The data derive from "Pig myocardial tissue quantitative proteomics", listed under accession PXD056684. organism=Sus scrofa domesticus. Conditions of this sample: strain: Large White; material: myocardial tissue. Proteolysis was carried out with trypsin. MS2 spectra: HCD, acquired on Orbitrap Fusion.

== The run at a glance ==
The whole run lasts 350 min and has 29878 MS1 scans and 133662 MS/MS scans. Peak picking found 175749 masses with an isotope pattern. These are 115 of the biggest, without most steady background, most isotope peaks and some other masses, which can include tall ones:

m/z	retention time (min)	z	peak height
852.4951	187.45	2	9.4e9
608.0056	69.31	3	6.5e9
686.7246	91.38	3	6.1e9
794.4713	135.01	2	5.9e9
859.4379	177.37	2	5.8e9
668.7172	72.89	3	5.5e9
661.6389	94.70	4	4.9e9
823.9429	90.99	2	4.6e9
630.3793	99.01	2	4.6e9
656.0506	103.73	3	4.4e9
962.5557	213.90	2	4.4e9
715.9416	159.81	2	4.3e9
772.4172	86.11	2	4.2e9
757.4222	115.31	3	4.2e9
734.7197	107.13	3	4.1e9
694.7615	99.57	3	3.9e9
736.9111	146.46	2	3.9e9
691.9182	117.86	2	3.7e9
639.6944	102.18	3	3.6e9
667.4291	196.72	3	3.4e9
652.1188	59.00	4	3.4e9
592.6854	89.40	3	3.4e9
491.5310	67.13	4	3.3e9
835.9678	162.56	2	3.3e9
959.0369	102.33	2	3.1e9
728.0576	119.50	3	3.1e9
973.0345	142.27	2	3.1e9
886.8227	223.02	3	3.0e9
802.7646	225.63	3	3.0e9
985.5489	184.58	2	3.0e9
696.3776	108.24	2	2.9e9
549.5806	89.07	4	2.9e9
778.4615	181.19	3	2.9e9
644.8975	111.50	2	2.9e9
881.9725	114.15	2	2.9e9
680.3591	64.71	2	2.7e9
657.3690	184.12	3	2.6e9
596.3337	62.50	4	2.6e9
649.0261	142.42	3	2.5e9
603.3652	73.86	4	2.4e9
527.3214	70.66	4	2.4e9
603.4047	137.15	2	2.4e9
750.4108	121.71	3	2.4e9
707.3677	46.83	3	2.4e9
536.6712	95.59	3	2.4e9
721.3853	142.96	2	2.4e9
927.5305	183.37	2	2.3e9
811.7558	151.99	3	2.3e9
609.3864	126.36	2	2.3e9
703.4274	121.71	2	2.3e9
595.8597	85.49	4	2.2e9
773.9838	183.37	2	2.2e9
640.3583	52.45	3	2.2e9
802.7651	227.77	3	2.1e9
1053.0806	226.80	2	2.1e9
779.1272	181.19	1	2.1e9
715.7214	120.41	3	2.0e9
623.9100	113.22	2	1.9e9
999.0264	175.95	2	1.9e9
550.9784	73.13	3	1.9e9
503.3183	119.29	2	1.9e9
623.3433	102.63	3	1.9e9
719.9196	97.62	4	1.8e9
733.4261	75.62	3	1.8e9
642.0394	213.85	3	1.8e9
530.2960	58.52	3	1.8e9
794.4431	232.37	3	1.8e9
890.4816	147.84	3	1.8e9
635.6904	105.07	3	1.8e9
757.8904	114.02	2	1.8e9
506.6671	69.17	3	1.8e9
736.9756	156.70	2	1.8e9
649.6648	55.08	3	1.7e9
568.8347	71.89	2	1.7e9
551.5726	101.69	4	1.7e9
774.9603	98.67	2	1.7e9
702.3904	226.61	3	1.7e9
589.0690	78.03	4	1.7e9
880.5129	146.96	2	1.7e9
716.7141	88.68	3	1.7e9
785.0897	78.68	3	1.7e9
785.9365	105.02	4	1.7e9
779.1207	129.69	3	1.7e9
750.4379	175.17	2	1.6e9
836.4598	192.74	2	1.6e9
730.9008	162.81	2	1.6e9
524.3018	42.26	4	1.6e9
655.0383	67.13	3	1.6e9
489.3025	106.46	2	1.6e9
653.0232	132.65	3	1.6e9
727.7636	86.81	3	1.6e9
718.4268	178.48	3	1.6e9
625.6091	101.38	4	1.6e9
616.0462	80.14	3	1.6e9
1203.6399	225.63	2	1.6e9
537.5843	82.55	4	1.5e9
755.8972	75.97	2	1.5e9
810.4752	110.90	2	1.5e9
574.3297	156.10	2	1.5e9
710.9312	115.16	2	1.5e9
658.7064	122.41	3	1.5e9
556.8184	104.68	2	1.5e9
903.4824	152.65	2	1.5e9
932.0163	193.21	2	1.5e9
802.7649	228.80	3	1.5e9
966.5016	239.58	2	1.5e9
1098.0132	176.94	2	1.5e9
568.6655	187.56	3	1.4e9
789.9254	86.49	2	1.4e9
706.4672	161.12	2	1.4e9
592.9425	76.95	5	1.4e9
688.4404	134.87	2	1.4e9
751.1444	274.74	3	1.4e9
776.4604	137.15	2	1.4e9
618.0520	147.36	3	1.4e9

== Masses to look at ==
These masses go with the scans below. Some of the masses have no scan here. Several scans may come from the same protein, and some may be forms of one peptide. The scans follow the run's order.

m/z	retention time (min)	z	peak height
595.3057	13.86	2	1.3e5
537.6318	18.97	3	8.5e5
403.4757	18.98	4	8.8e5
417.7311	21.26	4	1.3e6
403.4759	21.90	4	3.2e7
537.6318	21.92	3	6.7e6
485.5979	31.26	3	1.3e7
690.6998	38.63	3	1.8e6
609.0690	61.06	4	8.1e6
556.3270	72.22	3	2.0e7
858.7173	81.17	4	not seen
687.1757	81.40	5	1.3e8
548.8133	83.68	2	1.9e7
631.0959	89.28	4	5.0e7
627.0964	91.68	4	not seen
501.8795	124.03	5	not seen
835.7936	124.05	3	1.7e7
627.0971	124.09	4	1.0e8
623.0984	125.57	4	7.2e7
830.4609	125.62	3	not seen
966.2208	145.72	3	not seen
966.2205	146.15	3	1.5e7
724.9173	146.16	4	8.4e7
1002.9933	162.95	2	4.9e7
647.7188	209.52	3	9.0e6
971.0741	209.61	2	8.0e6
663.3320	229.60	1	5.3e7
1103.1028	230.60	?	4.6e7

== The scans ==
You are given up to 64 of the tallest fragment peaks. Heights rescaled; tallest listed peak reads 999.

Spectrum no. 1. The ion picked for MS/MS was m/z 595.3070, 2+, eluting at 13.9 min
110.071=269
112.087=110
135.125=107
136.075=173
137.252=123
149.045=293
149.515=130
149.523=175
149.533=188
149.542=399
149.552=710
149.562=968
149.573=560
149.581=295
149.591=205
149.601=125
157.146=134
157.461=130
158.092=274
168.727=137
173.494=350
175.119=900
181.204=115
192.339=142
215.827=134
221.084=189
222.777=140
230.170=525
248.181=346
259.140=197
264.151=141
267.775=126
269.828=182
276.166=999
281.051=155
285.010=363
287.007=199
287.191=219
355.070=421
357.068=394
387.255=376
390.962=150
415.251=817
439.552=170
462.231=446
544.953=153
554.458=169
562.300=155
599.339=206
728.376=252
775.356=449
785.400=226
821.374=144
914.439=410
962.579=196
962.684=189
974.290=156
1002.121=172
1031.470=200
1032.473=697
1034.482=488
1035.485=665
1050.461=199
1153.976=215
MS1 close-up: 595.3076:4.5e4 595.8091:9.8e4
Best hit: (tmt)-GQPSEGETR
Certainty: strong
Source protein: Glutamine amidotransferase-like class 1 domain-containing protein 3A, mitochondrial (GATD3, A0A8D0YU01)
Annotation: 112.087 immonium R-NH3, 158.092 y1-NH3+, 175.119 y1+, 230.170 whole tag, 259.140 y2-NH3+, 276.166 y2+, 287.191 b1+, 387.255 a2+, 415.251 b2+, 462.231 y4+, 599.339 b4+, 728.376 b5+, 775.356 y7+, 785.400 b6+, 914.439 b7+

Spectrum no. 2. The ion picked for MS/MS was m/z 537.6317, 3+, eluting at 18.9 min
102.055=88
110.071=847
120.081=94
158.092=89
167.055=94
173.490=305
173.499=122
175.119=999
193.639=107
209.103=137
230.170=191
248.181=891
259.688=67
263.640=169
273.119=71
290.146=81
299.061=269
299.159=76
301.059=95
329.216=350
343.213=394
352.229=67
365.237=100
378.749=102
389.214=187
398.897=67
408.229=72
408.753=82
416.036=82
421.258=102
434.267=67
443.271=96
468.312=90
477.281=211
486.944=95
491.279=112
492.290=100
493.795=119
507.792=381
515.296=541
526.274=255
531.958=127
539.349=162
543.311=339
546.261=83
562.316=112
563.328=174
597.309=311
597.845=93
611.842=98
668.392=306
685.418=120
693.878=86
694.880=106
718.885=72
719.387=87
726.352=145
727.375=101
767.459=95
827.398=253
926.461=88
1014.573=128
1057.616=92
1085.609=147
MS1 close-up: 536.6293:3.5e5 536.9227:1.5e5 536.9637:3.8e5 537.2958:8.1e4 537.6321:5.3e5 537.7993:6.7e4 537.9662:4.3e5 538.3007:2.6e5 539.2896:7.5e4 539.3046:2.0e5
Best hit: (tmt)-RVAEVTEAHVDR
Certainty: very strong
Source protein: Glutamine amidotransferase-like class 1 domain-containing protein 3A, mitochondrial (GATD3, A0A8D0YU01)
Annotation: 102.055 immonium E, 110.071 immonium H, 158.092 y1-NH3+, 175.119 y1+, 193.639 b1++, 209.103 int. AH, 230.170 whole tag, 263.640 y4++, 273.119 y2-NH3+, 290.146 y2+, 299.159 y5++, 343.213 b4++, 389.214 y3+, 434.267 b6-H2O++, 443.271 b6++, 468.312 b2-NH3+, 507.792 b7++, 526.274 y4+, 531.958 parent-NH3+++, 539.349 b3-NH3+, 543.311 b8++, 597.309 y5+, 611.842 b9++, 668.392 b4-NH3+, 685.418 b4+, 718.885 b11++, 719.387 b11++ iso1, 726.352 y6+, 767.459 b5-NH3+, 827.398 y7+, 926.461 y8+, 1014.573 b7+, 1057.616 a8+, 1085.609 b8+

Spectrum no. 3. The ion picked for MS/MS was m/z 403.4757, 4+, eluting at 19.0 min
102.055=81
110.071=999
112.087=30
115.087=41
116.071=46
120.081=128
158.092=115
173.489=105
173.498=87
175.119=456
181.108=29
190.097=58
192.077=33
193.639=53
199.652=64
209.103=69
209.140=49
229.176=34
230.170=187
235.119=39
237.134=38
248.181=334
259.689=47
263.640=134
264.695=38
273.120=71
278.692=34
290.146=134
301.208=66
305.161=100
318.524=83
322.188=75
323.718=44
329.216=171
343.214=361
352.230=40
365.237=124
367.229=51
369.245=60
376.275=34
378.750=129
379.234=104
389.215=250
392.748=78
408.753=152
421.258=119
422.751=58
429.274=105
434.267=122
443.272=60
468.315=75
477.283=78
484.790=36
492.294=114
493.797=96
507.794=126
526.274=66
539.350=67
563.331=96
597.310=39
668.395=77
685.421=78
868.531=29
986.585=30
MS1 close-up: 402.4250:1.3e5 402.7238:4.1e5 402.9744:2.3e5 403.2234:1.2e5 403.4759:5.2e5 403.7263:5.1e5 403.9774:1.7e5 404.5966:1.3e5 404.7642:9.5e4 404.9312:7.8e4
Same neutral mass as scan 2, in a different charge state and at about the same time. Recurring here: scan 2's b6++, b7++, y1+, y2+, y3+, y4+, y4++ and y5+.
Best hit: (tmt)-RVAEVTEAHVDR
Certainty: very strong
Source protein: Glutamine amidotransferase-like class 1 domain-containing protein 3A, mitochondrial (GATD3, A0A8D0YU01)
Annotation: 102.055 immonium E, 110.071 immonium H, 112.087 immonium R-NH3, 158.092 y1-NH3+, 175.119 y1+, 181.108 int. AH-CO, 193.639 b1++, 209.103 int. AH, 209.140 int. HV-CO, 230.170 whole tag, 237.134 int. HV, 263.640 y4++, 273.120 y2-NH3+, 278.692 b3++, 290.146 y2+, 343.214 b4++, 389.215 y3+, 392.748 b5++, 434.267 b6-H2O++, 443.272 b6++, 468.315 b2-NH3+, 507.794 b7++, 526.274 y4+, 539.350 b3-NH3+, 597.310 y5+, 668.395 b4-NH3+, 685.421 b4+

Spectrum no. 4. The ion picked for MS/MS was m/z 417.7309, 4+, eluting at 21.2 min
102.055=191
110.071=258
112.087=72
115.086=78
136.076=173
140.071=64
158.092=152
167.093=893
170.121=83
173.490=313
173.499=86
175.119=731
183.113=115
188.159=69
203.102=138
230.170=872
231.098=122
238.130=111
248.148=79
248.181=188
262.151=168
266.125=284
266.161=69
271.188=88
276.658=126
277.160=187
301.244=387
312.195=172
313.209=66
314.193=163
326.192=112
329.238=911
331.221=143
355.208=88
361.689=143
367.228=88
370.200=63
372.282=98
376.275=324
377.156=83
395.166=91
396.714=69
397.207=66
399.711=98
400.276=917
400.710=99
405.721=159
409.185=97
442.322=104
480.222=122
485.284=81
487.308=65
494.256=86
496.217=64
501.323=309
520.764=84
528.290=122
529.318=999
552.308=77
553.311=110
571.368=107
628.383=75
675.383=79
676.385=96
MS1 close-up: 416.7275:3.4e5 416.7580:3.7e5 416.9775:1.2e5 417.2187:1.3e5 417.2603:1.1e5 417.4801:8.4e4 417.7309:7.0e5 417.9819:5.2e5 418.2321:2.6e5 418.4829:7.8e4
Best hit: (tmt)-VAEVTEAH(cam)VDRR
Certainty: moderate
Source protein: Glutamine amidotransferase-like class 1 domain-containing protein 3A, mitochondrial (GATD3, A0A8D0YU01), if the peptide is right
Annotation: 102.055 immonium E, 110.071 immonium H, 112.087 immonium R-NH3, 158.092 y1-NH3+, 175.119 y1+, 203.102 int. TE-CO, 230.170 whole tag, 231.098 int. TE, 238.130 int. AH(cam)-CO, 266.125 int. AH(cam), 301.244 a1+, 313.209 y2-H2O+, 314.193 y2-NH3+, 329.238 b1+, 331.221 y2+, 361.689 y5-NH3++, 370.200 y5++, 372.282 a2+, 377.156 int. EAH(cam)-H2O, 395.166 int. EAH(cam), 396.714 y6-H2O++, 397.207 y6-NH3++, 400.276 b2+, 405.721 y6++, 409.185 int. H(cam)VD, 480.222 int. AH(cam)VD, 496.217 int. TEAH(cam), 501.323 a3+, 520.764 y8++, 528.290 y4-NH3+, 529.318 b3+, 628.383 b4+

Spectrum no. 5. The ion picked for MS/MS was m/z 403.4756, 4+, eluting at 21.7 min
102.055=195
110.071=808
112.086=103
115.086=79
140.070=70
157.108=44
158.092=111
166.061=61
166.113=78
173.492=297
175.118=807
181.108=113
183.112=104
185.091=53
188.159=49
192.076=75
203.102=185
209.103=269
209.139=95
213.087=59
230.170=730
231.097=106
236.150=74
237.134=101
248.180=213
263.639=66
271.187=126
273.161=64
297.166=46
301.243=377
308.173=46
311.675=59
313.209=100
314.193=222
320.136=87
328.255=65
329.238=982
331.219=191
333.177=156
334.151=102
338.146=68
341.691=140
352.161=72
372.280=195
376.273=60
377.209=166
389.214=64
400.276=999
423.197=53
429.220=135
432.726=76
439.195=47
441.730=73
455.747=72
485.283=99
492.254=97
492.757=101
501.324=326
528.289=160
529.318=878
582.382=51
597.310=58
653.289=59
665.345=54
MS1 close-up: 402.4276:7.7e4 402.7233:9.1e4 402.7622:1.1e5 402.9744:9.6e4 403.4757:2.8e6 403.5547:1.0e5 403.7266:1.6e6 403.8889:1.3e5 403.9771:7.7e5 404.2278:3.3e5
Best hit: (tmt)-VAEVTEAHVDRR
Certainty: very strong
Source protein: Glutamine amidotransferase-like class 1 domain-containing protein 3A, mitochondrial (GATD3, A0A8D0YU01)
Annotation: 102.055 immonium E, 110.071 immonium H, 112.086 immonium R-NH3, 157.108 y1-H2O+, 158.092 y1-NH3+, 166.113 y2++, 175.118 y1+, 181.108 int. AH-CO, 203.102 int. TE-CO, 209.103 int. AH, 209.139 int. HV-CO, 213.087 int. TE-H2O, 230.170 whole tag, 231.097 int. TE, 237.134 int. HV, 273.161 y4++, 301.243 a1+, 308.173 int. AHV, 313.209 y2-H2O+, 314.193 y2-NH3+, 320.136 int. EAH-H2O, 329.238 b1+, 331.219 y2+, 333.177 y5-NH3++, 338.146 int. EAH, 341.691 y5++, 352.161 int. HVD, 372.280 a2+, 377.209 y6++, 400.276 b2+, 423.197 int. AHVD, 429.220 y3-NH3+, 432.726 y7-H2O++, 439.195 int. TEAH, 441.730 y7++, 492.254 y8++, 492.757 y8++ iso1, 501.324 a3+, 528.289 y4-NH3+, 529.318 b3+, 597.310 y10-H2O++, 665.345 y5-NH3+

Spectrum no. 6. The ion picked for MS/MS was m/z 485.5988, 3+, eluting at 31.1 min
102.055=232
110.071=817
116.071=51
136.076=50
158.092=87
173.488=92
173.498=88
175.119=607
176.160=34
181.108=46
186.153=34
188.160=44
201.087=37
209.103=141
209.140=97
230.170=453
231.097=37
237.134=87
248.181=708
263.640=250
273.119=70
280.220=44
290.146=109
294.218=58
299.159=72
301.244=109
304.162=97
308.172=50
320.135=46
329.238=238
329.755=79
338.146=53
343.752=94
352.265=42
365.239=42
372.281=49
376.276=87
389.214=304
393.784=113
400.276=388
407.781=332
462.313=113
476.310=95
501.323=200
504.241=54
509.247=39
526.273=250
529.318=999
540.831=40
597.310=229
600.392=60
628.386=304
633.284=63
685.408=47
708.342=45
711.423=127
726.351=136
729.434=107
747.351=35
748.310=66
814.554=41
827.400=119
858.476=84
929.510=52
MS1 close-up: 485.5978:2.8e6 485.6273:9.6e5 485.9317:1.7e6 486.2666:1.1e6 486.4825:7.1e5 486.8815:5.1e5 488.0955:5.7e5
Compared with scan 2, this peptide measures about 156.10 Da lighter. Recurring here: that scan's y2+, y3+, y4+, y4++, y5+, y5++, y6+ and y7+. Moved by the same mass: scan 2's b4+ to 529.318 (b3+ here), b7+ to 858.476 (b6+ here), b8+ to 929.510 (b7+ here).
Best hit: (tmt)-VAEVTEAHVDR
Certainty: very strong
Source protein: Glutamine amidotransferase-like class 1 domain-containing protein 3A, mitochondrial (GATD3, A0A8D0YU01)
Annotation: 102.055 immonium E, 110.071 immonium H, 158.092 y1-NH3+, 175.119 y1+, 181.108 int. AH-CO, 201.087 int. AE, 209.103 int. AH, 209.140 int. HV-CO, 230.170 whole tag, 231.097 int. TE, 237.134 int. HV, 263.640 y4++, 273.119 y2-NH3+, 290.146 y2+, 299.159 y5++, 301.244 a1+, 308.172 int. AHV, 320.135 int. EAH-H2O, 329.238 b1+, 338.146 int. EAH, 372.281 a2+, 389.214 y3+, 400.276 b2+, 501.323 a3+, 509.247 y4-NH3+, 526.273 y4+, 529.318 b3+, 597.310 y5+, 600.392 a4+, 628.386 b4+, 708.342 y6-H2O+, 711.423 b5-H2O+, 726.351 y6+, 729.434 b5+, 827.400 y7+, 858.476 b6+, 929.510 b7+

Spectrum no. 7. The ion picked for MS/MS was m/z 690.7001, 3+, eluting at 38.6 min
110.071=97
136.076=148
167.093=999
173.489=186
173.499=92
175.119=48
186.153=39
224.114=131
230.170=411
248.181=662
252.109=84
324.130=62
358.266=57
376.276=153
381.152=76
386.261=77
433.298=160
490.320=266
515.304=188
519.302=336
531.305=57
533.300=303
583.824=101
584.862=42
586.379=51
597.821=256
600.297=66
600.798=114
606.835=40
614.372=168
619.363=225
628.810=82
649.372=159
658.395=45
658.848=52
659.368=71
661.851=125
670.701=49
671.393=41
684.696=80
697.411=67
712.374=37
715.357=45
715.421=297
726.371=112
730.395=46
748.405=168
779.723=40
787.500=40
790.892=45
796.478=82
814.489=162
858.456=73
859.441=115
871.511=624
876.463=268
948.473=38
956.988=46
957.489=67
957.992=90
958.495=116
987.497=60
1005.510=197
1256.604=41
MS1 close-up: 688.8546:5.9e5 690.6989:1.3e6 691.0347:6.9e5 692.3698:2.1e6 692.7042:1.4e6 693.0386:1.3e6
Best hit: (tmt)-GVEVTVGH(cam)EQEEGGK(tmt)
Certainty: strong
Source protein: Glutamine amidotransferase-like class 1 domain-containing protein 3A, mitochondrial (GATD3, A0A8D0YU01)
Annotation: 110.071 immonium H, 224.114 int. GH(cam)-CO, 230.170 whole tag, 252.109 int. GH(cam), 324.130 int. H(cam)E, 358.266 a2+, 376.276 y1+, 381.152 int. GH(cam)E, 386.261 b2+, 433.298 y2+, 490.320 y3+, 515.304 b3+, 533.300 b8++, 586.379 a4+, 597.821 b9++, 600.297 y8++, 614.372 b4+, 619.363 y4+, 628.810 y9++, 661.851 b10++, 684.696 parent-H2O+++, 697.411 b5-H2O+, 715.421 b5+, 726.371 b11++, 730.395 y5-H2O+, 748.405 y5+, 790.892 b12++, 796.478 b6-H2O+, 814.489 b6+, 858.456 y6-H2O+, 859.441 y6-NH3+, 871.511 b7+, 876.463 y6+, 987.497 y7-H2O+, 1005.510 y7+, 1256.604 y9+

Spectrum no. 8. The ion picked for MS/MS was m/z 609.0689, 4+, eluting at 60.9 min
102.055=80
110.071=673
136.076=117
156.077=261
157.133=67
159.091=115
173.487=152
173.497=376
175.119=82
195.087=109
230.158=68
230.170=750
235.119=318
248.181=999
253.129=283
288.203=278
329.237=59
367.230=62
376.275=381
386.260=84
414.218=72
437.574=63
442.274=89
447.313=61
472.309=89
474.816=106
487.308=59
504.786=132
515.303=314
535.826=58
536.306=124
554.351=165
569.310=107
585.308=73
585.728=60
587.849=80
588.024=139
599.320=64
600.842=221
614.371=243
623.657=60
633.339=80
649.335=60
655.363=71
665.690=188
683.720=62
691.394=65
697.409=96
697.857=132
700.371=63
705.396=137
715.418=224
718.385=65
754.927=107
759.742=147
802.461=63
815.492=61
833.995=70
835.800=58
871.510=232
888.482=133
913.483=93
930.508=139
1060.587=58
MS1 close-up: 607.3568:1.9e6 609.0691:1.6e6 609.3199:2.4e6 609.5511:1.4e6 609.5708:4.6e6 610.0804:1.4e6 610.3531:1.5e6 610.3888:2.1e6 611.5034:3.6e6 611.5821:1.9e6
Compared with scan 7, the neutral mass is about 363.17 Da heavier. The peaks in common include that scan's b2+, b3+, b4+, b5+ and b7+.
Best hit: (tmt)-GVEVTVGHEQEEGGK(tmt)WPH
Certainty: very strong
Source protein: Glutamine amidotransferase-like class 1 domain-containing protein 3A, mitochondrial (GATD3, A0A8D0YU01)
Annotation: 102.055 immonium E, 110.071 immonium H, 156.077 y1+, 159.091 immonium W, 230.170 whole tag, 235.119 y2-H2O+, 253.129 y2+, 386.260 b2+, 472.309 int. GGK(tmt), 487.308 a3+, 504.786 b8++, 515.303 b3+, 569.310 b9++, 614.371 b4+, 633.339 b10++, 665.690 b15+++, 697.409 b5-H2O+, 697.857 b11++, 715.418 b5+, 871.510 b7+

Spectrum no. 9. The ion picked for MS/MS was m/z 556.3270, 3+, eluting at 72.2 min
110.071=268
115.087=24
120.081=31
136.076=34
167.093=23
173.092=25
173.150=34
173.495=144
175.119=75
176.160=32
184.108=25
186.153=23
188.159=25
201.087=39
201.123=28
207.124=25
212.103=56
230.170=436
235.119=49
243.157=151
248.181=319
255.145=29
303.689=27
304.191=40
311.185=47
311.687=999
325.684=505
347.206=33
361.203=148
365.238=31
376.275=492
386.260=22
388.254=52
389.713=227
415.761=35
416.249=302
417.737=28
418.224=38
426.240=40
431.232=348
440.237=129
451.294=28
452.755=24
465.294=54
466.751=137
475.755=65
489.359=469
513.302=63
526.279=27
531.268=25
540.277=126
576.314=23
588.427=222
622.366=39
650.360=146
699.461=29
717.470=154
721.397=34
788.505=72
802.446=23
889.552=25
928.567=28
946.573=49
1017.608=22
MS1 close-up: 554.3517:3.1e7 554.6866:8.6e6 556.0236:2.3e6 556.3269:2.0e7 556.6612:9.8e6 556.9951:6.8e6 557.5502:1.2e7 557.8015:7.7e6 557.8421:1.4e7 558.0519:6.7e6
Best hit: (tmt)-WPHAGTAEVIK(tmt)
Certainty: very strong
Source protein: Glutamine amidotransferase-like class 1 domain-containing protein 3A, mitochondrial (GATD3, A0A8D0YU01)
Annotation: 110.071 immonium H, 173.092 int. TA, 201.087 int. AE, 207.124 int. PH-CO, 230.170 whole tag, 235.119 int. PH, 325.684 b3++, 361.203 b4++, 376.275 y1+, 388.254 a1+, 389.713 b5++, 416.249 b1+, 431.232 b6-H2O++, 440.237 b6++, 466.751 b7-H2O++, 475.755 b7++, 489.359 y2+, 513.302 b2+, 531.268 b8-H2O++, 540.277 b8++, 588.427 y3+, 622.366 a3+, 650.360 b3+, 699.461 y4-H2O+, 717.470 y4+, 721.397 b4+, 788.505 y5+, 889.552 y6+, 928.567 y7-H2O+, 946.573 y7+, 1017.608 y8+

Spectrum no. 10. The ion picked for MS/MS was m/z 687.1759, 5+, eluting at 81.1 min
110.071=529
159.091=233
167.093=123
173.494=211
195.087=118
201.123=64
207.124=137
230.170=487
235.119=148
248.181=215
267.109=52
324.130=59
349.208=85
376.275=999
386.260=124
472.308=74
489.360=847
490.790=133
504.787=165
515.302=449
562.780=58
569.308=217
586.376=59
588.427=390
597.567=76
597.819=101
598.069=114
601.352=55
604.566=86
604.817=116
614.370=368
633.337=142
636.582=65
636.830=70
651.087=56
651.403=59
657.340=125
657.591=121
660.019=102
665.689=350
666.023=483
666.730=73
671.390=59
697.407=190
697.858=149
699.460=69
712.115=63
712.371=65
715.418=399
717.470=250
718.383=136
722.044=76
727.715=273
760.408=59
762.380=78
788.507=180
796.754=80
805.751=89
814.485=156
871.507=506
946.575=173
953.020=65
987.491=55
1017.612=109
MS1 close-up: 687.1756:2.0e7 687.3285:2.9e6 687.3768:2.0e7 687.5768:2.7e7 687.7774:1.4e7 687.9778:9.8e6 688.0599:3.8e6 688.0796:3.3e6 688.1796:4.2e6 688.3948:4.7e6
Compared with scan 8, this peptide measures about 998.60 Da heavier. The peaks in common include that scan's b4+, b5+, b7+, b8++, b9++, b10++, b11++ and b15+++.
Best hit: (tmt)-GVEVTVGHEQEEGGK(tmt)WPHAGTAEVIK(tmt)
Certainty: very strong
Source protein: Glutamine amidotransferase-like class 1 domain-containing protein 3A, mitochondrial (GATD3, A0A8D0YU01)
Annotation: 110.071 immonium H, 159.091 immonium W, 167.093 int. GH-CO, 195.087 int. GH, 201.123 int. VT, 207.124 int. PH-CO, 230.170 whole tag, 235.119 int. PH, 267.109 int. HE, 324.130 int. GHE, 376.275 y1+, 386.260 b2+, 472.308 int. GGK(tmt), 489.360 y2+, 504.787 b8++, 515.302 b3+, 569.308 b9++, 586.376 a4+, 588.427 y3+, 601.352 int. EGGK(tmt), 614.370 b4+, 633.337 b10++, 665.689 b15+++, 666.023 b15+++ iso1, 697.407 b5-H2O+, 697.858 b11++, 699.460 y4-H2O+, 715.418 b5+, 717.470 y4+, 727.715 b16+++, 762.380 b12++, 788.507 y5+, 805.751 b18+++, 814.485 b6+, 871.507 b7+, 946.575 y7+, 1017.612 y8+

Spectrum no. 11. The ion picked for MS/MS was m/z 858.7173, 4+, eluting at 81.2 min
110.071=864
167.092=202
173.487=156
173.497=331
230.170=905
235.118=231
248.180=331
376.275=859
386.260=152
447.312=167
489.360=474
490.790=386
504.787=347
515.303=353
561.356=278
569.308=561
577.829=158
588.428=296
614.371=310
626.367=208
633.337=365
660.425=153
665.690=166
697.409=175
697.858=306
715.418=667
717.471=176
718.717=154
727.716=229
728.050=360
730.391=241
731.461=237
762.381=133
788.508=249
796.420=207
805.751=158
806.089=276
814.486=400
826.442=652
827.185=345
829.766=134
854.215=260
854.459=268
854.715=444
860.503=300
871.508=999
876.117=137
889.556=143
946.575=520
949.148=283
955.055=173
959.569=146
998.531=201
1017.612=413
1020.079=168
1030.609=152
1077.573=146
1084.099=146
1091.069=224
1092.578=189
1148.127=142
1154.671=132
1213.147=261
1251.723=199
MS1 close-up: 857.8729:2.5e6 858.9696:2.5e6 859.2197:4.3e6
Same neutral mass as scan 10, at another charge and at about the same time. Shared peaks include that scan's b18+++, y1+, y2+, y3+, y4+, y5+, y7+ and y8+.
Best hit: (tmt)-GVEVTVGHEQEEGGK(tmt)WPHAGTAEVIK(tmt)
Certainty: very strong
Source protein: Glutamine amidotransferase-like class 1 domain-containing protein 3A, mitochondrial (GATD3, A0A8D0YU01)
Annotation: 110.071 immonium H, 230.170 whole tag, 235.118 int. PH, 376.275 y1+, 386.260 b2+, 489.360 y2+, 504.787 b8++, 515.303 b3+, 569.308 b9++, 588.428 y3+, 614.371 b4+, 626.367 y10++, 633.337 b10++, 665.690 b15+++, 697.409 b5-H2O+, 697.858 b11++, 715.418 b5+, 717.471 y4+, 727.716 b16+++, 728.050 b16+++ iso1, 762.381 b12++, 788.508 y5+, 805.751 b18+++, 806.089 b18+++ iso1, 814.486 b6+, 854.215 parent-H2O++++, 854.459 y19+++, 871.508 b7+, 889.556 y6+, 946.575 y7+, 955.055 y14++, 1017.612 y8+, 1084.099 y16++, 1091.069 b16++, 1148.127 y17++, 1154.671 y9+, 1251.723 y10+

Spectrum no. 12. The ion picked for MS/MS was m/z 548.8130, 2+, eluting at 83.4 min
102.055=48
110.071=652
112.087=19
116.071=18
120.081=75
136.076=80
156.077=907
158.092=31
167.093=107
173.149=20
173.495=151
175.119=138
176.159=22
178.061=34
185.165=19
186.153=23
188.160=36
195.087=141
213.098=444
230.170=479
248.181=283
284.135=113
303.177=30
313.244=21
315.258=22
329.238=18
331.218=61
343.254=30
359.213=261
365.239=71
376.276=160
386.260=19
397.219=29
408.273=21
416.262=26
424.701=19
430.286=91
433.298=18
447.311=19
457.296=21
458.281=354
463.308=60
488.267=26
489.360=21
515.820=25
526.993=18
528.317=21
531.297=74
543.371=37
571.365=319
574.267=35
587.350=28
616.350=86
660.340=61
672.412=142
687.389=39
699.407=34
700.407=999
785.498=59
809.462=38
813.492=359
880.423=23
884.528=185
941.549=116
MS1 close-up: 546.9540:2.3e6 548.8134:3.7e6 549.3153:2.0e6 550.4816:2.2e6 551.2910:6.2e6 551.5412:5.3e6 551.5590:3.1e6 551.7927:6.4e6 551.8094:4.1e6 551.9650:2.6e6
Best hit: (tmt)-EVLELAGH
Certainty: very strong
Source protein: Glutamine amidotransferase-like class 1 domain-containing protein 3A, mitochondrial (GATD3, A0A8D0YU01)
Annotation: 102.055 immonium E, 110.071 immonium H, 156.077 y1+, 195.087 y2-H2O+, 213.098 y2+, 230.170 whole tag, 284.135 y3+, 331.218 a1+, 359.213 b1+, 397.219 y4+, 430.286 a2+, 458.281 b2+, 543.371 a3+, 571.365 b3+, 672.412 a4+, 700.407 b4+, 785.498 a5+, 813.492 b5+, 884.528 b6+, 941.549 b7+

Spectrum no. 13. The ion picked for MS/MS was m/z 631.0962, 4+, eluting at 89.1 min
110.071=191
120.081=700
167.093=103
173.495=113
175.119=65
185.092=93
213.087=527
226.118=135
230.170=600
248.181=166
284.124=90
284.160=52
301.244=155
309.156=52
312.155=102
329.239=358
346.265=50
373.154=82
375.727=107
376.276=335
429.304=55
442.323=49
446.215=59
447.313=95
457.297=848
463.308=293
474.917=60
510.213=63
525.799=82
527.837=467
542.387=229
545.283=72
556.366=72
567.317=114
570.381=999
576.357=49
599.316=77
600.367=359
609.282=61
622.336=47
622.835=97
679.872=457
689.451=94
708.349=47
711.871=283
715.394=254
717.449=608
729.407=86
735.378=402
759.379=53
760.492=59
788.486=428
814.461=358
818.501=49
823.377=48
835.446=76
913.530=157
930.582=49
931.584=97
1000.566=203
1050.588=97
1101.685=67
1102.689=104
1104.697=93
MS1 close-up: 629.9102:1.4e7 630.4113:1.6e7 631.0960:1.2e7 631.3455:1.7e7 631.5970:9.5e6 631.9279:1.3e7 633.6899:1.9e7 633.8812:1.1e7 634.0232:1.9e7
Best hit: (tmt)-VQIFAPDVPQM(ox)HVVDHSK(tmt)
Certainty: very strong
Source protein: a variant or close relative of Glutamine amidotransferase-like class 1 domain-containing protein 3A, mitochondrial (GATD3, A0A8D0YU01)
Annotation: 110.071 immonium H, 120.081 immonium F, 185.092 int. PD-CO, 213.087 int. PD, 226.118 int. PQ, 230.170 whole tag, 284.124 int. APD, 301.244 a1+, 312.155 int. PDV, 329.239 b1+, 373.154 int. PQM(ox), 376.276 y1+, 429.304 a2+, 457.297 b2+, 463.308 y2+, 474.917 y10+++, 510.213 int. PQM(ox)H, 525.799 y7++, 542.387 a3+, 567.317 y8-CH4SO++, 570.381 b3+, 599.316 y8++, 600.367 y3+, 609.282 int. PQM(ox)HV, 679.872 y10-CH4SO++, 689.451 a4+, 708.349 int. PQM(ox)HVV, 711.871 y10++, 715.394 y4+, 717.449 b4+, 760.492 a5+, 788.486 b5+, 814.461 y5+, 913.530 y6+, 1000.566 b7+, 1050.588 y7+

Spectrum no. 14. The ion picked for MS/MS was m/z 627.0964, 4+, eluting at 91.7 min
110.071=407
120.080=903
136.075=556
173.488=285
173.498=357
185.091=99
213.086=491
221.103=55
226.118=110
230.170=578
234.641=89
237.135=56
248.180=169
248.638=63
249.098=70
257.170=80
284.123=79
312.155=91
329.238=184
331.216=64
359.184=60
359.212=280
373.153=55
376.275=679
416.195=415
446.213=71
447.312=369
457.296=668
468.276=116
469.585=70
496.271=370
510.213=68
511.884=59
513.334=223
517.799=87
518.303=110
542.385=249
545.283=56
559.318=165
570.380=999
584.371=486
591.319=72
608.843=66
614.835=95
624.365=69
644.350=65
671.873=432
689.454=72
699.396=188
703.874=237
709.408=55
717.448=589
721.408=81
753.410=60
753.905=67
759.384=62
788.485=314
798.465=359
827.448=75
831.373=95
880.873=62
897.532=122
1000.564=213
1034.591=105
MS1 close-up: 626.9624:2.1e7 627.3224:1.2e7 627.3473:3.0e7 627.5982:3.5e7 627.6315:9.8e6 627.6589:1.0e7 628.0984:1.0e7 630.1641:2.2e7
Best hit: (tmt)-VQIFAPDVPQM(ox)HVVDHAK(tmt)
Certainty: very strong
Source protein: Glutamine amidotransferase-like class 1 domain-containing protein 3A, mitochondrial (GATD3, A0A8D0YU01)
Annotation: 110.071 immonium H, 120.080 immonium F, 185.091 int. PD-CO, 213.086 int. PD, 226.118 int. PQ, 230.170 whole tag, 237.135 int. HV, 284.123 int. APD, 312.155 int. PDV, 329.238 b1+, 373.153 int. PQM(ox), 376.275 y1+, 447.312 y2+, 457.296 b2+, 469.585 y10+++, 510.213 int. PQM(ox)H, 517.799 y7++, 518.303 y7++ iso1, 542.385 a3+, 559.318 y8-CH4SO++, 570.380 b3+, 584.371 y3+, 591.319 y8++, 671.873 y10-CH4SO++, 689.454 a4+, 699.396 y4+, 703.874 y10++, 717.448 b4+, 721.408 y11-CH4SO++, 753.410 y11++, 753.905 y11++ iso1, 788.485 b5+, 798.465 y5+, 897.532 y6+, 1000.564 b7+, 1034.591 y7+

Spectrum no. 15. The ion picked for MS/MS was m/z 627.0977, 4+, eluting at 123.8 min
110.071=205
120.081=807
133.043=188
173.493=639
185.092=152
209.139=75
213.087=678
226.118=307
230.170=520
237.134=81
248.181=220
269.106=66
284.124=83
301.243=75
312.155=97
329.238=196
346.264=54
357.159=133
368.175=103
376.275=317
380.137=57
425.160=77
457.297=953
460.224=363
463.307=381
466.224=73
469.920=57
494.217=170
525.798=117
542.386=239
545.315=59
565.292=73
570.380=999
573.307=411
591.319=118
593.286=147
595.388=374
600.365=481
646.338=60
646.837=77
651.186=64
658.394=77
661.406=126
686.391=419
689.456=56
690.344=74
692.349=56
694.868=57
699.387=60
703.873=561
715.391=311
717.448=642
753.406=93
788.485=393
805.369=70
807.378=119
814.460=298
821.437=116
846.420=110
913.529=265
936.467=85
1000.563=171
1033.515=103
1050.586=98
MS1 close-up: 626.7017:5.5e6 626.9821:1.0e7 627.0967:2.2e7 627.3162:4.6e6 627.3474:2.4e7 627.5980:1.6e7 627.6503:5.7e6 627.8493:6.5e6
Against scan 13, this peptide measures about 15.99 Da lighter. Shared peaks include that scan's y1+, y2+, y3+, y4+, y5+, y6+, y7+ and y7++. Shifted by that mass, divided by the ion's charge: that scan's y8++ to 591.319, y10++ to 703.873.
Best hit: (tmt)-VQIFAPDVPQMHVVDHSK(tmt)
Certainty: very strong
Source protein: a variant or close relative of Glutamine amidotransferase-like class 1 domain-containing protein 3A, mitochondrial (GATD3, A0A8D0YU01)
Annotation: 110.071 immonium H, 120.081 immonium F, 185.092 int. PD-CO, 209.139 int. HV-CO, 213.087 int. PD, 226.118 int. PQ, 230.170 whole tag, 237.134 int. HV, 269.106 int. MH, 284.124 int. APD, 301.243 a1+, 312.155 int. PDV, 329.238 b1+, 357.159 int. PQM, 368.175 int. MHV, 376.275 y1+, 457.297 b2+, 463.307 y2+, 494.217 int. PQMH, 525.798 y7++, 542.386 a3+, 570.380 b3+, 591.319 y8++, 593.286 int. PQMHV, 600.365 y3+, 646.338 y9-H2O++, 646.837 y9-NH3++, 689.456 a4+, 692.349 int. PQMHVV, 694.868 y10-H2O++, 703.873 y10++, 715.391 y4+, 717.448 b4+, 753.406 y11++, 788.485 b5+, 814.460 y5+, 913.529 y6+, 1000.563 b7+, 1050.586 y7+
Probably mixed in: (tmt)-DDILC(cam)PDC(cam)GK(tmt)DI, 3+, precursor 626.98. Ions: 460.224 b2+, 573.307 b3+, 661.406 y4+, 686.391 b4+, 821.437 y5+, 846.420 b5+, 936.467 y6+, 1033.515 y7+

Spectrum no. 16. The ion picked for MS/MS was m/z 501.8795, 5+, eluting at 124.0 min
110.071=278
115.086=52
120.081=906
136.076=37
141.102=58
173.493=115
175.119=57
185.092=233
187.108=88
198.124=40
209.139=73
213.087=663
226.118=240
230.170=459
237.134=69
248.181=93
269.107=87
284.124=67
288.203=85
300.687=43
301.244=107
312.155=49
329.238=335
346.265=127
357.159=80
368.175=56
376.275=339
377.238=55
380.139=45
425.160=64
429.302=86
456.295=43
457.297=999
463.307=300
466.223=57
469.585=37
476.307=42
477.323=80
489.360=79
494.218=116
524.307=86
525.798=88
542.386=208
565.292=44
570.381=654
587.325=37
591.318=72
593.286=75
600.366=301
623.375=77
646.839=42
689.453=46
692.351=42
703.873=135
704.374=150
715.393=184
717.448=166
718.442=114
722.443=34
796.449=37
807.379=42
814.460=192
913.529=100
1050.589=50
Same neutral mass as scan 15, in a different charge state and at about the same time. The peaks in common include scan 15's y3+, y4+, y5+, y6+, y7+, y7++, y8++ and y10++.
Best hit: (tmt)-VQIFAPDVPQMHVVDHSK(tmt)
Certainty: very strong
Source protein: a variant or close relative of Glutamine amidotransferase-like class 1 domain-containing protein 3A, mitochondrial (GATD3, A0A8D0YU01)
Annotation: 110.071 immonium H, 120.081 immonium F, 185.092 int. PD-CO, 198.124 int. PQ-CO, 209.139 int. HV-CO, 213.087 int. PD, 226.118 int. PQ, 230.170 whole tag, 237.134 int. HV, 269.107 int. MH, 284.124 int. APD, 300.687 y3++, 301.244 a1+, 312.155 int. PDV, 329.238 b1+, 357.159 int. PQM, 368.175 int. MHV, 376.275 y1+, 429.302 a2+, 457.297 b2+, 463.307 y2+, 469.585 y10+++, 494.218 int. PQMH, 525.798 y7++, 542.386 a3+, 570.381 b3+, 591.318 y8++, 593.286 int. PQMHV, 600.366 y3+, 646.839 y9-NH3++, 689.453 a4+, 692.351 int. PQMHVV, 703.873 y10++, 704.374 y10++ iso1, 715.393 y4+, 717.448 b4+, 796.449 y5-H2O+, 814.460 y5+, 913.529 y6+, 1050.589 y7+

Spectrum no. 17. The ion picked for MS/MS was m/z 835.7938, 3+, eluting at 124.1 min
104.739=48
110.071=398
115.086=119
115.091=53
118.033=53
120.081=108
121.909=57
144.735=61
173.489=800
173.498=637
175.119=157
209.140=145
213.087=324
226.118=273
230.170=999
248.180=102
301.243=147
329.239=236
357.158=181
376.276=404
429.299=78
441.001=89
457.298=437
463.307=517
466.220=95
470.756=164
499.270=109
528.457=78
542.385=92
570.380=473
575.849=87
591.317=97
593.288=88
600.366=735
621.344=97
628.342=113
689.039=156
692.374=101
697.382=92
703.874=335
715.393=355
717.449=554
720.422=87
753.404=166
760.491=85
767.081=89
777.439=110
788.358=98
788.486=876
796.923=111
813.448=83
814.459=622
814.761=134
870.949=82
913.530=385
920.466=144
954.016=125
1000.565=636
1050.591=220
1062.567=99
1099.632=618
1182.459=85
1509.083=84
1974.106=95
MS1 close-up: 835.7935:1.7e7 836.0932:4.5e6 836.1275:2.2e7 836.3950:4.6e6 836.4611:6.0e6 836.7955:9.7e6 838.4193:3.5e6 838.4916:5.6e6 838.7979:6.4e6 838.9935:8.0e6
The same neutral mass as scan 16, in a different charge state and at about the same time. Shared peaks include scan 16's y2+, y3+, y4+, y5+, y6+, y7+, y8++ and y10++.
Best hit: (tmt)-VQIFAPDVPQMHVVDHSK(tmt)
Certainty: very strong
Source protein: a variant or close relative of Glutamine amidotransferase-like class 1 domain-containing protein 3A, mitochondrial (GATD3, A0A8D0YU01)
Annotation: 110.071 immonium H, 120.081 immonium F, 213.087 int. PD, 226.118 int. PQ, 230.170 whole tag, 301.243 a1+, 329.239 b1+, 357.158 int. PQM, 376.276 y1+, 429.299 a2+, 457.298 b2+, 463.307 y2+, 542.385 a3+, 570.380 b3+, 591.317 y8++, 593.288 int. PQMHV, 600.366 y3+, 697.382 y4-H2O+, 703.874 y10++, 715.393 y4+, 717.449 b4+, 753.404 y11++, 760.491 a5+, 788.486 b5+, 796.923 b12++, 814.459 y5+, 913.530 y6+, 1000.565 b7+, 1050.591 y7+, 1099.632 b8+

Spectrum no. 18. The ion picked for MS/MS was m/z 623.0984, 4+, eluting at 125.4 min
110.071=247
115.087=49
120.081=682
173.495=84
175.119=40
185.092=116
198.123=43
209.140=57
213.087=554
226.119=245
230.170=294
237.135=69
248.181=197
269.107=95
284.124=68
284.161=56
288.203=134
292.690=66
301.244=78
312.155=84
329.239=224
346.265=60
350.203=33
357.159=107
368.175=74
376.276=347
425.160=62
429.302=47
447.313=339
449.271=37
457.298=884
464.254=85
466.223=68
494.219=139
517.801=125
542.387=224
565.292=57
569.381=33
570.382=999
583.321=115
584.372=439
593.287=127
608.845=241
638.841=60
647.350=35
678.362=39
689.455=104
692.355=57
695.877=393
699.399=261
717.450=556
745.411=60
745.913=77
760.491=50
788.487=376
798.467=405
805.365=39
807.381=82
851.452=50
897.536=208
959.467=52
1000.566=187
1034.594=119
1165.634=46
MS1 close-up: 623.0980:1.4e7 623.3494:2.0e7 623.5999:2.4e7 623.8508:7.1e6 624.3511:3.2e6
Compared with scan 14, the neutral mass is about 15.99 Da lighter. Recurring here: that scan's y1+, y2+, y3+, y4+, y5+, y6+, y7+ and y7++. Shifted by that mass, divided by the ion's charge: scan 14's y8++ to 583.321, y10++ to 695.877, y10+++ to 464.254, y11++ to 745.411.
Best hit: (tmt)-VQIFAPDVPQMHVVDHAK(tmt)
Certainty: very strong
Source protein: Glutamine amidotransferase-like class 1 domain-containing protein 3A, mitochondrial (GATD3, A0A8D0YU01)
Annotation: 110.071 immonium H, 120.081 immonium F, 185.092 int. PD-CO, 198.123 int. PQ-CO, 209.140 int. HV-CO, 213.087 int. PD, 226.119 int. PQ, 230.170 whole tag, 237.135 int. HV, 269.107 int. MH, 284.124 int. APD, 292.690 y3++, 301.244 a1+, 312.155 int. PDV, 329.239 b1+, 350.203 y4++, 357.159 int. PQM, 368.175 int. MHV, 376.276 y1+, 429.302 a2+, 447.313 y2+, 449.271 y6++, 457.298 b2+, 464.254 y10+++, 494.219 int. PQMH, 517.801 y7++, 542.387 a3+, 570.382 b3+, 583.321 y8++, 584.372 y3+, 593.287 int. PQMHV, 638.841 y9-NH3++, 647.350 y9++, 678.362 y16+++, 689.455 a4+, 692.355 int. PQMHVV, 695.877 y10++, 699.399 y4+, 717.450 b4+, 745.411 y11++, 745.913 y11++ iso1, 760.491 a5+, 788.487 b5+, 798.467 y5+, 851.452 y13++, 897.536 y6+, 1000.566 b7+, 1034.594 y7+, 1165.634 y8+

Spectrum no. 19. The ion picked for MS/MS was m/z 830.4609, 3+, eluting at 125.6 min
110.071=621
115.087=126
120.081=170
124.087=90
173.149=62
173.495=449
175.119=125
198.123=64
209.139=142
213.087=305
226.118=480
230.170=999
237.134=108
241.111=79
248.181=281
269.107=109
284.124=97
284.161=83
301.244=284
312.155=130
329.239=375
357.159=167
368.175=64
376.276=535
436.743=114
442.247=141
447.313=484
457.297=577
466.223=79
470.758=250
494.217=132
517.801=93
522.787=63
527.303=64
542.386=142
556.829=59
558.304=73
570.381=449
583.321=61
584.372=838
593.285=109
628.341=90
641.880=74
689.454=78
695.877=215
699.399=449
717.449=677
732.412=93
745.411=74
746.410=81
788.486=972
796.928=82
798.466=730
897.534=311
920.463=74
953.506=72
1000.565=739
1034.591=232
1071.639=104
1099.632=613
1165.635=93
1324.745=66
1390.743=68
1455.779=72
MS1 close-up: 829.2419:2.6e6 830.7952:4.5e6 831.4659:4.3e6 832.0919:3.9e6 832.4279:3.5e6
The same neutral mass as scan 18, in a different charge state and at about the same time. Shared peaks include that scan's y5+, y6+, y7+, y7++, y8+, y8++, y10++ and y11++.
Best hit: (tmt)-VQIFAPDVPQMHVVDHAK(tmt)
Certainty: very strong
Source protein: Glutamine amidotransferase-like class 1 domain-containing protein 3A, mitochondrial (GATD3, A0A8D0YU01)
Annotation: 110.071 immonium H, 120.081 immonium F, 198.123 int. PQ-CO, 209.139 int. HV-CO, 213.087 int. PD, 226.118 int. PQ, 230.170 whole tag, 237.134 int. HV, 241.111 int. MH-CO, 269.107 int. MH, 284.124 int. APD, 301.244 a1+, 312.155 int. PDV, 329.239 b1+, 357.159 int. PQM, 368.175 int. MHV, 376.276 y1+, 447.313 y2+, 457.297 b2+, 494.217 int. PQMH, 517.801 y7++, 542.386 a3+, 570.381 b3+, 583.321 y8++, 584.372 y3+, 593.285 int. PQMHV, 689.454 a4+, 695.877 y10++, 699.399 y4+, 717.449 b4+, 745.411 y11++, 788.486 b5+, 796.928 b12++, 798.466 y5+, 897.534 y6+, 953.506 b15++, 1000.565 b7+, 1034.591 y7+, 1071.639 a8+, 1099.632 b8+, 1165.635 y8+, 1324.745 b10+, 1390.743 y10+, 1455.779 b11+

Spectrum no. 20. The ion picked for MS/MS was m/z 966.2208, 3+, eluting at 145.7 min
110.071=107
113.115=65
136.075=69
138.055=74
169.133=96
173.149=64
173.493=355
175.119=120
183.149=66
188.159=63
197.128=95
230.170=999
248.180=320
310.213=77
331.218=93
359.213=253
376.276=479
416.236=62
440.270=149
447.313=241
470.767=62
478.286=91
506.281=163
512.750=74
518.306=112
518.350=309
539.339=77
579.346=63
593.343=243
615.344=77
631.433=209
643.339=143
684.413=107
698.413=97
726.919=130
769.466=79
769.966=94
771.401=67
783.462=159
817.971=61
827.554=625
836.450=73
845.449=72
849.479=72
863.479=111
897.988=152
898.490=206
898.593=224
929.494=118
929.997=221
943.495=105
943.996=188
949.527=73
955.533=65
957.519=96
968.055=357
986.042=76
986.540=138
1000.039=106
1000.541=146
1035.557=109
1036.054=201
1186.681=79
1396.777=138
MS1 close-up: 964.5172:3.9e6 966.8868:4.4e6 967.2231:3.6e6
Best hit: (tmt)-EFHGAGK(tmt)PIGLC(cam)C(cam)IAPVLAAK(tmt)
Certainty: very strong
Source protein: Glutamine amidotransferase-like class 1 domain-containing protein 3A, mitochondrial (GATD3, A0A8D0YU01)
Annotation: 110.071 immonium H, 169.133 int. PV-CO, 197.128 int. PV, 230.170 whole tag, 310.213 int. PVL, 331.218 a1+, 359.213 b1+, 376.276 y1+, 447.313 y2+, 478.286 a2+, 506.281 b2+, 518.350 y3+, 593.343 b7++, 615.344 a3+, 631.433 y4+, 643.339 b3+, 698.413 b9++, 726.919 b10++, 771.401 b5+, 783.462 b11++, 827.554 y6+, 863.479 b12++, 898.593 y7+, 943.495 b13++, 943.996 b13++ iso1, 1000.039 b14++, 1000.541 b14++ iso1, 1035.557 b15++, 1036.054 b15++ iso1

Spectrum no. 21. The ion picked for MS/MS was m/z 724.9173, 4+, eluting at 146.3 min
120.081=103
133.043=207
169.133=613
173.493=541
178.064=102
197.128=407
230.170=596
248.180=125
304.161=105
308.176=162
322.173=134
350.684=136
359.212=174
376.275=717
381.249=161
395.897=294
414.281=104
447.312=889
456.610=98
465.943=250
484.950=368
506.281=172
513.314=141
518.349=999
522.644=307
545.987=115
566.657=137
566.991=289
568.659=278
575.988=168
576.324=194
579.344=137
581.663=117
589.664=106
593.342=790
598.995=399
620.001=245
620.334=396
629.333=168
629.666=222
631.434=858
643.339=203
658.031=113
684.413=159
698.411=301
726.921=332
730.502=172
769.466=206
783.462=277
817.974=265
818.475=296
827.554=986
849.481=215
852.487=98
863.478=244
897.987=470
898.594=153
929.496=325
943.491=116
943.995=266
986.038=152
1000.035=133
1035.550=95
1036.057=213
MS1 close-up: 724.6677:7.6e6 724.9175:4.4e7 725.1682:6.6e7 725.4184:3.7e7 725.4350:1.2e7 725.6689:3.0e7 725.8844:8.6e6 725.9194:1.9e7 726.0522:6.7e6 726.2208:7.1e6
The same neutral mass as scan 20, at another charge. Shared peaks include that scan's b14++, b15++, y1+, y2+, y3+, y4+, y6+ and y7+.
Best hit: (tmt)-EFHGAGK(tmt)PIGLC(cam)C(cam)IAPVLAAK(tmt)
Certainty: very strong
Source protein: Glutamine amidotransferase-like class 1 domain-containing protein 3A, mitochondrial (GATD3, A0A8D0YU01)
Annotation: 120.081 immonium F, 133.043 immonium C(cam), 169.133 int. PV-CO, 197.128 int. PV, 230.170 whole tag, 322.173 b3++, 350.684 b4++, 359.212 b1+, 376.275 y1+, 381.249 int. PIGL, 395.897 b7+++, 414.281 y6++, 447.312 y2+, 465.943 b9+++, 484.950 b10+++, 506.281 b2+, 518.349 y3+, 522.644 b11+++, 575.988 b12+++, 576.324 b12+++ iso1, 593.342 b7++, 629.333 b13+++, 629.666 b13+++ iso1, 631.434 y4+, 643.339 b3+, 698.411 b9++, 726.921 b10++, 730.502 y5+, 783.462 b11++, 827.554 y6+, 863.478 b12++, 898.594 y7+, 943.491 b13++, 1000.035 b14++, 1035.550 b15++, 1036.057 b15++ iso1

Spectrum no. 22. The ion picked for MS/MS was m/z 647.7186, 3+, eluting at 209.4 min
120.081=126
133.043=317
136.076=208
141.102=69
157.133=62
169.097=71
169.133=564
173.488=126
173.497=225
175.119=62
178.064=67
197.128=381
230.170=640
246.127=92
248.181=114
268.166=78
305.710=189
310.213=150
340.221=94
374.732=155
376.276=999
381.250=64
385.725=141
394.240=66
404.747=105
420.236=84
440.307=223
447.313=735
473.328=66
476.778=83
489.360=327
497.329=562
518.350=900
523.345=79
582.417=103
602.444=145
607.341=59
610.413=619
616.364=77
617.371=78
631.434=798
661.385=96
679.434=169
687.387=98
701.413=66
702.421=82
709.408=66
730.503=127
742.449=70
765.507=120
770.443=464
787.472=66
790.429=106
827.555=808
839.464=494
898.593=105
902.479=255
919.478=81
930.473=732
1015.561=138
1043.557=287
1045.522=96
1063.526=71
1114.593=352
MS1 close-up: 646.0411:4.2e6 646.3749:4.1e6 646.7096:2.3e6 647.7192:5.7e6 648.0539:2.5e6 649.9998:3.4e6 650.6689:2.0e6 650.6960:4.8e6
Against scan 21, the neutral mass is about 955.51 Da lighter. Shared peaks include scan 21's y1+, y2+, y3+, y4+, y5+, y6+ and y7+.
Best hit: (tmt)-PIGLC(cam)C(cam)IAPVLAAK(tmt)
Certainty: very strong
Source protein: Glutamine amidotransferase-like class 1 domain-containing protein 3A, mitochondrial (GATD3, A0A8D0YU01)
Annotation: 133.043 immonium C(cam), 141.102 int. AP-CO, 169.097 int. AP, 169.133 int. PV-CO, 197.128 int. PV, 230.170 whole tag, 268.166 int. APV, 310.213 int. PVL, 376.276 y1+, 381.250 int. IAPV, 440.307 b2+, 447.313 y2+, 497.329 b3+, 518.350 y3+, 582.417 a4+, 610.413 b4+, 631.434 y4+, 730.503 y5+, 742.449 a5+, 770.443 b5+, 827.555 y6+, 898.593 y7+, 902.479 a6+, 930.473 b6+, 1015.561 a7+, 1043.557 b7+, 1114.593 b8+

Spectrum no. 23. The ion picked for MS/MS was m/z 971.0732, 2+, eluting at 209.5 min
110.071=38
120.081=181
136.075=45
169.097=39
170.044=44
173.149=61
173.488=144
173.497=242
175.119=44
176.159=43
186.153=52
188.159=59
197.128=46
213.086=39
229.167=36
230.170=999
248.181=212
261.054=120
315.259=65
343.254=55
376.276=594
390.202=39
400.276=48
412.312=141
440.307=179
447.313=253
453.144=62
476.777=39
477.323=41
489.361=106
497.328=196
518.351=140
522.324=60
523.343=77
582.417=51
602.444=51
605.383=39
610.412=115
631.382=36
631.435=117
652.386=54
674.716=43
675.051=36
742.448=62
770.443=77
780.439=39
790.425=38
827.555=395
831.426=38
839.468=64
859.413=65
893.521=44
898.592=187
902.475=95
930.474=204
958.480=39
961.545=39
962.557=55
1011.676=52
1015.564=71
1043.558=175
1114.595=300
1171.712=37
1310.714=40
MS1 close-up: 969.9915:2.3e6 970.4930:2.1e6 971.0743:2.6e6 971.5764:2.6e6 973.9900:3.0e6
Same neutral mass as scan 22, at another charge and at about the same time. The peaks in common include that scan's b7+, b8+, y1+, y2+, y3+, y4+, y6+ and y7+.
Best hit: (tmt)-PIGLC(cam)C(cam)IAPVLAAK(tmt)
Certainty: very strong
Source protein: Glutamine amidotransferase-like class 1 domain-containing protein 3A, mitochondrial (GATD3, A0A8D0YU01)
Annotation: 169.097 int. AP, 197.128 int. PV, 230.170 whole tag, 376.276 y1+, 412.312 a2+, 440.307 b2+, 447.313 y2+, 497.328 b3+, 518.351 y3+, 582.417 a4+, 610.412 b4+, 631.435 y4+, 742.448 a5+, 770.443 b5+, 827.555 y6+, 898.592 y7+, 902.475 a6+, 930.474 b6+, 962.557 parent-NH3++, 1011.676 y8+, 1015.564 a7+, 1043.558 b7+, 1114.595 b8+, 1171.712 y9+, 1310.714 b10+

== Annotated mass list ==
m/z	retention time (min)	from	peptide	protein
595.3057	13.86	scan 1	(tmt)-GQPSEGETR	GATD3
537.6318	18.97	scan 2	(tmt)-RVAEVTEAHVDR	GATD3
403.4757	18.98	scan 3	(tmt)-RVAEVTEAHVDR	GATD3
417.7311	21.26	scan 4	(tmt)-VAEVTEAH(cam)VDRR (uncertain)	GATD3, if the peptide is right
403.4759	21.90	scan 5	(tmt)-VAEVTEAHVDRR	GATD3
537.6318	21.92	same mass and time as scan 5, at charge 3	(tmt)-VAEVTEAHVDRR	GATD3
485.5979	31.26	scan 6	(tmt)-VAEVTEAHVDR	GATD3
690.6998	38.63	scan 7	(tmt)-GVEVTVGH(cam)EQEEGGK(tmt)	GATD3
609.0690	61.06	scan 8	(tmt)-GVEVTVGHEQEEGGK(tmt)WPH	GATD3
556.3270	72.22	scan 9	(tmt)-WPHAGTAEVIK(tmt)	GATD3
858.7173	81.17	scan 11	(tmt)-GVEVTVGHEQEEGGK(tmt)WPHAGTAEVIK(tmt)	GATD3
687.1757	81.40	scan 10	(tmt)-GVEVTVGHEQEEGGK(tmt)WPHAGTAEVIK(tmt)	GATD3
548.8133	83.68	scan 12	(tmt)-EVLELAGH	GATD3
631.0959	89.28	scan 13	(tmt)-VQIFAPDVPQM(ox)HVVDHSK(tmt)	a variant or close relative of GATD3
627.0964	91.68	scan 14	(tmt)-VQIFAPDVPQM(ox)HVVDHAK(tmt)	GATD3
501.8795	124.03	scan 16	(tmt)-VQIFAPDVPQMHVVDHSK(tmt)	a variant or close relative of GATD3
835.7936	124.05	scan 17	(tmt)-VQIFAPDVPQMHVVDHSK(tmt)	a variant or close relative of GATD3
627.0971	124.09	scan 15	(tmt)-VQIFAPDVPQMHVVDHSK(tmt)	a variant or close relative of GATD3
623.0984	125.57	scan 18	(tmt)-VQIFAPDVPQMHVVDHAK(tmt)	GATD3
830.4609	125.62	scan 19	(tmt)-VQIFAPDVPQMHVVDHAK(tmt)	GATD3
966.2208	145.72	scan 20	(tmt)-EFHGAGK(tmt)PIGLC(cam)C(cam)IAPVLAAK(tmt)	GATD3
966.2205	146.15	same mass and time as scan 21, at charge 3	(tmt)-EFHGAGK(tmt)PIGLC(cam)C(cam)IAPVLAAK(tmt)	GATD3
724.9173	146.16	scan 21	(tmt)-EFHGAGK(tmt)PIGLC(cam)C(cam)IAPVLAAK(tmt)	GATD3
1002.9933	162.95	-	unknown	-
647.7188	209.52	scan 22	(tmt)-PIGLC(cam)C(cam)IAPVLAAK(tmt)	GATD3
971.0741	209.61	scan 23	(tmt)-PIGLC(cam)C(cam)IAPVLAAK(tmt)	GATD3
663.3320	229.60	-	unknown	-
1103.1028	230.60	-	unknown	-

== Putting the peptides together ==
- Scans 1, 2, 3, 5, 6, 7, 8, 9, 10, 11, 12, 13, 14, 15, 16, 17, 18, 19, 20, 21, 22 and 23: 13 peptides of Glutamine amidotransferase-like class 1 domain-containing protein 3A, mitochondrial (GATD3, A0A8D0YU01) or of its close relatives. Scan 4 may belong here too.